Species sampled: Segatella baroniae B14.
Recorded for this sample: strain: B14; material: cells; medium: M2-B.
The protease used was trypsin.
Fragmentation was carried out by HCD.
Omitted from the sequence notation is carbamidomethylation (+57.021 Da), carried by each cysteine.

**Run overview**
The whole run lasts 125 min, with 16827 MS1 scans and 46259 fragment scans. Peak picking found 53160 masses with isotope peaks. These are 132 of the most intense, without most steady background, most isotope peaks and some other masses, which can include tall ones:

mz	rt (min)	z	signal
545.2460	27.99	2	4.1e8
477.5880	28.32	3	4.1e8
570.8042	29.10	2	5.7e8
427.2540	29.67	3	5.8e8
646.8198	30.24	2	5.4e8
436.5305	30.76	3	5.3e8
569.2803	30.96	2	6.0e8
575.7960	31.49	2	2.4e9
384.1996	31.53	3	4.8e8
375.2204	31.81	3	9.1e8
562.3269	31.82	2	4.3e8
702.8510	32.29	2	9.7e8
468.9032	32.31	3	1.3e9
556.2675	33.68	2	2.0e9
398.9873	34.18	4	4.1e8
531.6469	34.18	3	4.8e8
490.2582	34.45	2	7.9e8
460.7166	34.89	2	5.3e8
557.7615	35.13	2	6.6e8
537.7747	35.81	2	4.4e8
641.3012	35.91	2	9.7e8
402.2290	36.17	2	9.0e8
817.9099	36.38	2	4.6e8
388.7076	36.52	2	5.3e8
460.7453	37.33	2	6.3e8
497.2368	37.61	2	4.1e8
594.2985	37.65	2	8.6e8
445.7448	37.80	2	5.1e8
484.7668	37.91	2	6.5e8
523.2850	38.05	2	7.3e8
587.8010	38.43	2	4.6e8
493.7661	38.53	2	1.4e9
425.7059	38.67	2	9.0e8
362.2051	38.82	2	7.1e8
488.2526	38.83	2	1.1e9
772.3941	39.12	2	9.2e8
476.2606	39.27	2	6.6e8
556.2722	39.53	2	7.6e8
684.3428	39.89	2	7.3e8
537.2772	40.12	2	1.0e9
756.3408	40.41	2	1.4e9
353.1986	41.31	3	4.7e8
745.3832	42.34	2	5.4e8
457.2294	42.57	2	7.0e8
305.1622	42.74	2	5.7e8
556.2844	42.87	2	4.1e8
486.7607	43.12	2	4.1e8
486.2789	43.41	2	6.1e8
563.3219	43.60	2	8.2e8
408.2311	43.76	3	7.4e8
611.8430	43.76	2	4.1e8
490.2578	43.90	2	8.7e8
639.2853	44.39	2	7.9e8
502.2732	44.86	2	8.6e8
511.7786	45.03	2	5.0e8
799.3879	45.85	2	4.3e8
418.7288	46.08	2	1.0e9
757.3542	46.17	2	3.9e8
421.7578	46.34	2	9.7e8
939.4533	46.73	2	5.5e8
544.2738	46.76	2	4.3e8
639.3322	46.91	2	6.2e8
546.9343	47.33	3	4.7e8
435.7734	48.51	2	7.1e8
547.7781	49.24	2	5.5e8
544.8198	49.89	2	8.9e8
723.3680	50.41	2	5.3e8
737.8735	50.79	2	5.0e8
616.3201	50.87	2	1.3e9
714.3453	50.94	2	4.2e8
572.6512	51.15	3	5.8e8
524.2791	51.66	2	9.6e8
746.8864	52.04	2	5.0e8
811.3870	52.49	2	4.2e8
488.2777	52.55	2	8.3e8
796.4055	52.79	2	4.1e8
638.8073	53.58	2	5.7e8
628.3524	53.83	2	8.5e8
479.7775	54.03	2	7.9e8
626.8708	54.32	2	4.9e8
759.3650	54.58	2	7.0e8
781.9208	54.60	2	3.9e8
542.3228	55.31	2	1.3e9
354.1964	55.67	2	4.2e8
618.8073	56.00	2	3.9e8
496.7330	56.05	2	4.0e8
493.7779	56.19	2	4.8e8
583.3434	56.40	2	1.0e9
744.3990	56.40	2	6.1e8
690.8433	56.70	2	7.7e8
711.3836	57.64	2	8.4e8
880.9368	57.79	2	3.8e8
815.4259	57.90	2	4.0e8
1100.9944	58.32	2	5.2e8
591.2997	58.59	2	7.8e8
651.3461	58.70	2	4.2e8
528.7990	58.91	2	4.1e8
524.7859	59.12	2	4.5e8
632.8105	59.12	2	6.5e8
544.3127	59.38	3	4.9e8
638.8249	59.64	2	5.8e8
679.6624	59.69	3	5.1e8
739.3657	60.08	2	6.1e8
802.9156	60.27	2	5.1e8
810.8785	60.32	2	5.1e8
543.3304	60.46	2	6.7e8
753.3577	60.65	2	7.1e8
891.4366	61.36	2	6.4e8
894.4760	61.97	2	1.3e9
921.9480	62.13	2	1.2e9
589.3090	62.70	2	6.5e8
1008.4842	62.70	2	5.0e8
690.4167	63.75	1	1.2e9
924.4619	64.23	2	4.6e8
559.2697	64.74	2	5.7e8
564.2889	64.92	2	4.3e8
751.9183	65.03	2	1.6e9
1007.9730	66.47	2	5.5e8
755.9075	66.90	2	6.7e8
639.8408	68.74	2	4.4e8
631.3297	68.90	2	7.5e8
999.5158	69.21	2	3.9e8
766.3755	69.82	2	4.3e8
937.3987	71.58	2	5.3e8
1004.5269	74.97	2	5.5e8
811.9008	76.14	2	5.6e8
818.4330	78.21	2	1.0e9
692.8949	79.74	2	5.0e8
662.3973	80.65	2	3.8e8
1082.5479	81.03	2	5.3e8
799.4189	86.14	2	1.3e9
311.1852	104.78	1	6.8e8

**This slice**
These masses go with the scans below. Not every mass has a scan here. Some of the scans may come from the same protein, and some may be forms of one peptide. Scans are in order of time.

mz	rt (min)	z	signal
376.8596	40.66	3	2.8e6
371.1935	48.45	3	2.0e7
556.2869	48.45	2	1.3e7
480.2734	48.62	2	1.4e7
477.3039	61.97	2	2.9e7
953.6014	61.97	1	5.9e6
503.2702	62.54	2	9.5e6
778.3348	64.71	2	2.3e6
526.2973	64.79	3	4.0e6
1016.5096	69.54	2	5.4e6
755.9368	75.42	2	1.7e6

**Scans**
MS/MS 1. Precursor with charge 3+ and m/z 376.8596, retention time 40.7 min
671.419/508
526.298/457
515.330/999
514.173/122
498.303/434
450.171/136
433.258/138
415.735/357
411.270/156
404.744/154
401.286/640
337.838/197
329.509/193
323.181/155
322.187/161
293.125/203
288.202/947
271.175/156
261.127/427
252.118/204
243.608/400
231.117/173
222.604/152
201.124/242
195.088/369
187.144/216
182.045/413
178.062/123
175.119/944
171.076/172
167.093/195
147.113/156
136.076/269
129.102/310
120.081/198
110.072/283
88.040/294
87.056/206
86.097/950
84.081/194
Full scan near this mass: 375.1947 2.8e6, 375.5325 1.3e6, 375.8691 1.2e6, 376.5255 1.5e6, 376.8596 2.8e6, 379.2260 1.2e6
Assignment: DM[+15.9949]GHGVNLIR selected as M+1 - 0.99
From: Meso-diaminopimelate D-dehydrogenase (PBR_1759, D8DYD8, Segatella baroniae)
Peaks accounted for: 175.12 -> y1, 288.20 -> y2, 401.29 -> y3, 515.33 -> y4, 671.42 -> y6, 404.74 -> y7^2, 433.26 -> y8^2, 514.17 -> b5, 271.18 -> y2-NH3, 498.30 -> y4-NH3, 450.17 -> b5-CH4SO, 88.04 -> a1, 167.09 -> int GH-CO, 195.09 -> int GH, 86.10 -> L/I immonium, 87.06 -> N immonium, 110.07 -> H immonium

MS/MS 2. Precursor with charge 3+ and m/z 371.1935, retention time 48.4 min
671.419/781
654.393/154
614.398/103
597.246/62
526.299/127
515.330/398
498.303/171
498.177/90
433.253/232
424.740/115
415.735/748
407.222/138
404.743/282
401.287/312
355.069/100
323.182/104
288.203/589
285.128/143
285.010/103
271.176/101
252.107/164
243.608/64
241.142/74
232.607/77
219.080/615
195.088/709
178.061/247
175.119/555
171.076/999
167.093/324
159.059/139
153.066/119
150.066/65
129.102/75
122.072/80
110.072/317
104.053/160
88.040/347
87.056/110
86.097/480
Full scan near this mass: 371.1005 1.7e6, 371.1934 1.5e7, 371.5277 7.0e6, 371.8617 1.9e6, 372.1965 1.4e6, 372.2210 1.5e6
Assignment: DMGHGVNLIR - 0.99
From: Meso-diaminopimelate D-dehydrogenase (PBR_1759, D8DYD8, Segatella baroniae)
Peaks accounted for: 175.12 -> y1, 288.20 -> y2, 401.29 -> y3, 515.33 -> y4, 614.40 -> y5, 671.42 -> y6, 404.74 -> y7^2, 433.25 -> y8^2, 498.18 -> b5, 597.25 -> b6, 271.18 -> y2-NH3, 498.30 -> y4-NH3, 654.39 -> y6-NH3, 424.74 -> y8-NH3^2, 88.04 -> a1, 219.08 -> a2, 167.09 -> int GH-CO, 195.09 -> int GH, 252.11 -> int GHG, 86.10 -> L/I immonium, 87.06 -> N immonium, 104.05 -> M immonium, 110.07 -> H immonium

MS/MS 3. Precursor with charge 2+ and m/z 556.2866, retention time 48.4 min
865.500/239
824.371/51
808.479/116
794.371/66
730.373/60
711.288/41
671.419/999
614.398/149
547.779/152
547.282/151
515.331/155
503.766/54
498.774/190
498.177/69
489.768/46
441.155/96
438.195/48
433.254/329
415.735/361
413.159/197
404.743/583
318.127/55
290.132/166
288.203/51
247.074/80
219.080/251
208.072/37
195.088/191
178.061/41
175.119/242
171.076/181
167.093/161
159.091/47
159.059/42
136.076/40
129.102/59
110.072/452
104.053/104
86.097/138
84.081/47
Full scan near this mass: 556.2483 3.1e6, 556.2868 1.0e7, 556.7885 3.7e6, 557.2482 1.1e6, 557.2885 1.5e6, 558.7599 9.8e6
Same neutral mass as scan 2, in a different charge state and at about the same time. Shared peaks include scan 2's b5, y1, y2, y4, y5, y6, y7^2 and y8^2.
Assignment: DMGHGVNLIR - 0.99
From: Meso-diaminopimelate D-dehydrogenase (PBR_1759, D8DYD8, Segatella baroniae)
Peaks accounted for: 175.12 -> y1, 288.20 -> y2, 515.33 -> y4, 614.40 -> y5, 671.42 -> y6, 808.48 -> y7, 404.74 -> y7^2, 865.50 -> y8, 433.25 -> y8^2, 498.77 -> y9^2, 247.07 -> b2, 441.16 -> b4, 498.18 -> b5, 711.29 -> b7, 824.37 -> b8, 219.08 -> a2, 413.16 -> a4, 547.28 -> parent-H2O^2, 547.78 -> parent-NH3^2, 167.09 -> int GH-CO, 195.09 -> int GH, 86.10 -> L/I immonium, 104.05 -> M immonium, 110.07 -> H immonium

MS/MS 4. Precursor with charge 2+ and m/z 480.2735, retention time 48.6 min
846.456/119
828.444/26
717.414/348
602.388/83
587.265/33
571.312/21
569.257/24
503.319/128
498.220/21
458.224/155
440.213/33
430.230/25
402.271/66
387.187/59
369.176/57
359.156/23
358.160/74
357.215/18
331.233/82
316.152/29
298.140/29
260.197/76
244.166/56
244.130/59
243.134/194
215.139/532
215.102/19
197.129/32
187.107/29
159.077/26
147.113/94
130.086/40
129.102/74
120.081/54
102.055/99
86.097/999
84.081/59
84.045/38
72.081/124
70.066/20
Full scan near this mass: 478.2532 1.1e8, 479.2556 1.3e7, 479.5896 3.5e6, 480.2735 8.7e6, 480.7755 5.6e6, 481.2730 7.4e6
Assignment: LEDVTAAIK - 0.99
From: Meso-diaminopimelate D-dehydrogenase (PBR_1759, D8DYD8, Segatella baroniae)
Peaks accounted for: 147.11 -> y1, 260.20 -> y2, 331.23 -> y3, 402.27 -> y4, 503.32 -> y5, 602.39 -> y6, 717.41 -> y7, 846.46 -> y8, 243.13 -> b2, 358.16 -> b3, 129.10 -> y1-H2O, 130.09 -> y1-NH3, 828.44 -> y8-H2O, 215.14 -> a2, 187.11 -> int DV-CO, 215.10 -> int DV, 244.13 -> int TAA, 298.14 -> int DVT-H2O, 316.15 -> int DVT, 357.22 -> int TAAI, 387.19 -> int DVTA, 72.08 -> V immonium, 84.05 -> E-H2O immonium, 84.08 -> K-NH3 immonium, 86.10 -> L/I immonium, 102.06 -> E immonium

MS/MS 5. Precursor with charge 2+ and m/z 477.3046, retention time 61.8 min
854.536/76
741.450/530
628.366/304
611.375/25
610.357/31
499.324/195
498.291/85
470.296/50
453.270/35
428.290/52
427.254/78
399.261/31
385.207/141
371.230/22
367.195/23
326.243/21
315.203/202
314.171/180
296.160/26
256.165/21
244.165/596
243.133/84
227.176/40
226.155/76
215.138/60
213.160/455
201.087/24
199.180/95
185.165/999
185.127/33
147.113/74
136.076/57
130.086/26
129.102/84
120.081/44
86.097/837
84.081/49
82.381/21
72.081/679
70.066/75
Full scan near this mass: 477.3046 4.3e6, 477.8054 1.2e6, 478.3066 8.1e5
Assignment: VLLEALAPK - 0.99
From: Meso-diaminopimelate D-dehydrogenase (PBR_1759, D8DYD8, Segatella baroniae)
Peaks accounted for: 147.11 -> y1, 244.17 -> y2, 315.20 -> y3, 428.29 -> y4, 499.32 -> y5, 628.37 -> y6, 741.45 -> y7, 371.23 -> y7^2, 854.54 -> y8, 213.16 -> b2, 326.24 -> b3, 129.10 -> y1-H2O, 130.09 -> y1-NH3, 226.16 -> y2-H2O, 610.36 -> y6-H2O, 185.17 -> a2, 185.13 -> int AL, 199.18 -> int LL-CO, 201.09 -> int EA, 215.14 -> int LE-CO, 227.18 -> int LL, 243.13 -> int LE, 256.17 -> int ALA, 296.16 -> int LEA-H2O, 314.17 -> int LEA, 385.21 -> int EALA, 427.25 -> int LLEA, 70.07 -> P immonium, 72.08 -> V immonium, 84.08 -> K-NH3 immonium, 86.10 -> L/I immonium

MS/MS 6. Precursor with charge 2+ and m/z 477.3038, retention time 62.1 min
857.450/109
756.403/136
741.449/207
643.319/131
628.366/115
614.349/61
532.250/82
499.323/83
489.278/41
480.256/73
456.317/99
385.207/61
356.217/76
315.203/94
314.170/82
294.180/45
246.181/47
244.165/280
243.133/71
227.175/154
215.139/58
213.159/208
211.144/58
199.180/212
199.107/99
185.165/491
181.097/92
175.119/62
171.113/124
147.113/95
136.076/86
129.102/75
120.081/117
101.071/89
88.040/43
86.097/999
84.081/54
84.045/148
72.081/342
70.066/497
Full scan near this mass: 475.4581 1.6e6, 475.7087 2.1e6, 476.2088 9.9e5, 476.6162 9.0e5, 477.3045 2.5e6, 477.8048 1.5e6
The same precursor as scan 5 and at about the same time. The peaks in common include that scan's b2, y1, y2, y3, y5, y6 and y7.
Assignment: VLLEALAPK - 0.99
From: Meso-diaminopimelate D-dehydrogenase (PBR_1759, D8DYD8, Segatella baroniae)
Peaks accounted for: 147.11 -> y1, 244.17 -> y2, 315.20 -> y3, 499.32 -> y5, 628.37 -> y6, 741.45 -> y7, 213.16 -> b2, 129.10 -> y1-H2O, 185.17 -> a2, 199.18 -> int LL-CO, 215.14 -> int LE-CO, 227.18 -> int LL, 243.13 -> int LE, 314.17 -> int LEA, 356.22 -> int LLE, 385.21 -> int EALA, 70.07 -> P immonium, 72.08 -> V immonium, 84.05 -> E-H2O immonium, 84.08 -> K-NH3 immonium, 86.10 -> L/I immonium

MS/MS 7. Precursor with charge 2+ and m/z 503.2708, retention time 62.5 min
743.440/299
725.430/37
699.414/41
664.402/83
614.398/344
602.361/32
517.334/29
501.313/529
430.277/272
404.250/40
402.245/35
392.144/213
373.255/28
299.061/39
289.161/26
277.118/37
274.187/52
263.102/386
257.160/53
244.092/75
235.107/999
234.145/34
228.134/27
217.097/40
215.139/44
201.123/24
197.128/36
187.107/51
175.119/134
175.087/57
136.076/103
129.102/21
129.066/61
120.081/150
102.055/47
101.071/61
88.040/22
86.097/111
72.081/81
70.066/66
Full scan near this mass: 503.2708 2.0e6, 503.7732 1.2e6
Assignment: DFEIAGVVR - 0.99
From: Meso-diaminopimelate D-dehydrogenase (PBR_1759, D8DYD8, Segatella baroniae)
Peaks accounted for: 175.12 -> y1, 274.19 -> y2, 373.26 -> y3, 430.28 -> y4, 501.31 -> y5, 614.40 -> y6, 743.44 -> y7, 263.10 -> b2, 392.14 -> b3, 257.16 -> y2-NH3, 725.43 -> y7-H2O, 88.04 -> a1, 235.11 -> a2, 101.07 -> int AG-CO, 129.07 -> int AG, 228.13 -> int AGV, 277.12 -> int FE, 72.08 -> V immonium, 86.10 -> L/I immonium, 102.06 -> E immonium, 120.08 -> F immonium

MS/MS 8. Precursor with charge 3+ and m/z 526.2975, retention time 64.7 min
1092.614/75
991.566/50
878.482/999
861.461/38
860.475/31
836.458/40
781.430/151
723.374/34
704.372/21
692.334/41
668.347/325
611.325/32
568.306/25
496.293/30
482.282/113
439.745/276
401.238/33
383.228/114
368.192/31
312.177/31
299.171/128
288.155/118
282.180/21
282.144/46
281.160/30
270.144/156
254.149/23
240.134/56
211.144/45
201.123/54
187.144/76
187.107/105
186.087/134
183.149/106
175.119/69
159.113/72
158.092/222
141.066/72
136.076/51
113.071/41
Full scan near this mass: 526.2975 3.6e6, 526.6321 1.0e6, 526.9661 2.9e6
Assignment: NALSVTIPLGEGIHR - 0.99
From: Meso-diaminopimelate D-dehydrogenase (PBR_1759, D8DYD8, Segatella baroniae)
Peaks accounted for: 175.12 -> y1, 312.18 -> y2, 482.28 -> y4, 611.33 -> y5, 668.35 -> y6, 781.43 -> y7, 878.48 -> y8, 439.75 -> y8^2, 991.57 -> y9, 1092.61 -> y10, 186.09 -> b2, 299.17 -> b3, 860.48 -> y8-H2O, 861.46 -> y8-NH3, 281.16 -> b3-H2O, 282.14 -> b3-NH3, 368.19 -> b4-H2O, 568.31 -> b6-H2O, 158.09 -> a2, 159.11 -> int SV-CO, 183.15 -> int IP-CO, 187.11 -> int SV, 201.12 -> int LS, 211.14 -> int IP, 270.14 -> int SVT-H2O, 288.16 -> int SVT, 401.24 -> int LSVT

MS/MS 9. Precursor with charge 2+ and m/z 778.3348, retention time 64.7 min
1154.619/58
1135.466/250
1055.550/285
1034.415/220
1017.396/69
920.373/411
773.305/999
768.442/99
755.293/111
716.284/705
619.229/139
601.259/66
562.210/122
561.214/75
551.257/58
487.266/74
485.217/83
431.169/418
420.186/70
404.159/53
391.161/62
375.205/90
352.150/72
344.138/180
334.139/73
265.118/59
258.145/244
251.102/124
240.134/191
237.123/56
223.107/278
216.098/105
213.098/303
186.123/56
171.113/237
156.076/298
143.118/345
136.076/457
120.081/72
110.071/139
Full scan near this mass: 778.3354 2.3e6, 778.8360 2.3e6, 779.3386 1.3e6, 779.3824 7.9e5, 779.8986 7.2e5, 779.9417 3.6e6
Assignment: GLSYTNFGPGMSMGH - 0.99
From: Meso-diaminopimelate D-dehydrogenase (PBR_1759, D8DYD8, Segatella baroniae)
Peaks accounted for: 156.08 -> y1, 213.10 -> y2, 344.14 -> y3, 431.17 -> y4, 562.21 -> y5, 619.23 -> y6, 716.28 -> y7, 773.31 -> y8, 920.37 -> y9, 1034.42 -> y10, 1135.47 -> y11, 171.11 -> b2, 258.15 -> b3, 755.29 -> y8-H2O, 1017.40 -> y10-NH3, 240.13 -> b3-H2O, 143.12 -> a2, 216.10 -> int TN, 223.11 -> int SY-CO, 237.12 -> int YT-CO, 251.10 -> int SY, 265.12 -> int YT, 334.14 -> int SYT-H2O, 352.15 -> int SYT, 420.19 -> int TNFG, 561.21 -> int PGMSMG, 110.07 -> H immonium, 120.08 -> F immonium, 136.08 -> Y immonium

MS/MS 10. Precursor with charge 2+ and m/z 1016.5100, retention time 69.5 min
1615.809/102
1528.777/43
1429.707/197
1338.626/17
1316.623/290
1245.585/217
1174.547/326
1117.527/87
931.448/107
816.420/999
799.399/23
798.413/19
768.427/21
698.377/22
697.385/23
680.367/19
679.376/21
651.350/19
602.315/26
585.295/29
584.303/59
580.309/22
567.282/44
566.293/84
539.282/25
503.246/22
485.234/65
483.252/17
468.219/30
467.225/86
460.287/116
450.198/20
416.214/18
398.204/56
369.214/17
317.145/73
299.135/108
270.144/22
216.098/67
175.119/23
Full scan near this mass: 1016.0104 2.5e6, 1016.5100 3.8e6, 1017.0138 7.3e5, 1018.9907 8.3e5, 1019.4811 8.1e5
Assignment: TNTVSVIAAGWDPGSDSVVR selected as M+1 - 0.99
From: Meso-diaminopimelate D-dehydrogenase (PBR_1759, D8DYD8, Segatella baroniae)
Peaks accounted for: 175.12 -> y1, 460.29 -> y4, 816.42 -> y8, 931.45 -> y9, 1117.53 -> y10, 1174.55 -> y11, 1245.59 -> y12, 1316.62 -> y13, 1429.71 -> y14, 1528.78 -> y15, 1615.81 -> y16, 216.10 -> b2, 317.15 -> b3, 416.21 -> b4, 503.25 -> b5, 602.32 -> b6, 798.41 -> y8-H2O, 799.40 -> y8-NH3, 299.14 -> b3-H2O, 398.20 -> b4-H2O, 485.23 -> b5-H2O, 584.30 -> b6-H2O, 697.39 -> b7-H2O, 698.38 -> b7-NH3, 768.43 -> b8-H2O

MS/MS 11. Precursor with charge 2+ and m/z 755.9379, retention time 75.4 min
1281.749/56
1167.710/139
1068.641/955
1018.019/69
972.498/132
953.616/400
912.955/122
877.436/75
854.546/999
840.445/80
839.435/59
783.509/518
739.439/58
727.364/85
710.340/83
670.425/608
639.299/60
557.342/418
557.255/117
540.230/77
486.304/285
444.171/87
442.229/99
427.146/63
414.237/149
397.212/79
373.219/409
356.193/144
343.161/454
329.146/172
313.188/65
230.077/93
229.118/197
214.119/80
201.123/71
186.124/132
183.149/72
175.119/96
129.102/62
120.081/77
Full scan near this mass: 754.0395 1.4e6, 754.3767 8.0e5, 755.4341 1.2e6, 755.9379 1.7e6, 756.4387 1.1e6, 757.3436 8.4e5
Assignment: LDNVDVAILALPTR selected as M+1 - 0.99
From: Meso-diaminopimelate D-dehydrogenase (PBR_1759, D8DYD8, Segatella baroniae)
Peaks accounted for: 175.12 -> y1, 373.22 -> y3, 486.30 -> y4, 557.34 -> y5, 670.43 -> y6, 783.51 -> y7, 854.55 -> y8, 953.62 -> y9, 1068.64 -> y10, 1167.71 -> y11, 1281.75 -> y12, 229.12 -> b2, 343.16 -> b3, 442.23 -> b4, 557.26 -> b5, 727.36 -> b7, 840.45 -> b8, 356.19 -> y3-NH3, 540.23 -> b5-NH3, 639.30 -> b6-NH3, 710.34 -> b7-NH3, 201.12 -> a2, 414.24 -> a4, 186.12 -> int NV-CO, 214.12 -> int NV, 230.08 -> int DN, 329.15 -> int DNV, 444.17 -> int DNVD

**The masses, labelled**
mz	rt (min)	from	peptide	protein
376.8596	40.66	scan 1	DM[+15.9949]GHGVNLIR selected as M+1	Meso-diaminopimelate D-dehydrogenase (D8DYD8)
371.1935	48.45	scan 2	DMGHGVNLIR	Meso-diaminopimelate D-dehydrogenase (D8DYD8)
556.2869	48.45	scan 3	DMGHGVNLIR	Meso-diaminopimelate D-dehydrogenase (D8DYD8)
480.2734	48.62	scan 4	LEDVTAAIK	Meso-diaminopimelate D-dehydrogenase (D8DYD8)
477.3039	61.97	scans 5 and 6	VLLEALAPK	Meso-diaminopimelate D-dehydrogenase (D8DYD8)
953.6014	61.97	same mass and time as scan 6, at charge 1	VLLEALAPK	Meso-diaminopimelate D-dehydrogenase (D8DYD8)
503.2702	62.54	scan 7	DFEIAGVVR	Meso-diaminopimelate D-dehydrogenase (D8DYD8)
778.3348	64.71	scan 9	GLSYTNFGPGMSMGH	Meso-diaminopimelate D-dehydrogenase (D8DYD8)
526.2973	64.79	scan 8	NALSVTIPLGEGIHR	Meso-diaminopimelate D-dehydrogenase (D8DYD8)
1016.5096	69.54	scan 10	TNTVSVIAAGWDPGSDSVVR selected as M+1	Meso-diaminopimelate D-dehydrogenase (D8DYD8)
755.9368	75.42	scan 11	LDNVDVAILALPTR selected as M+1	Meso-diaminopimelate D-dehydrogenase (D8DYD8)

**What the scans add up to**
- Scans 1, 2, 3, 4, 5, 6, 7, 8, 9, 10 and 11: 8 peptides of Meso-diaminopimelate D-dehydrogenase (PBR_1759, D8DYD8, Segatella baroniae). These scans cover residues 27-35, 58-71, 111-154, 166-180, 193-201 and 224-233 of its 299 residues.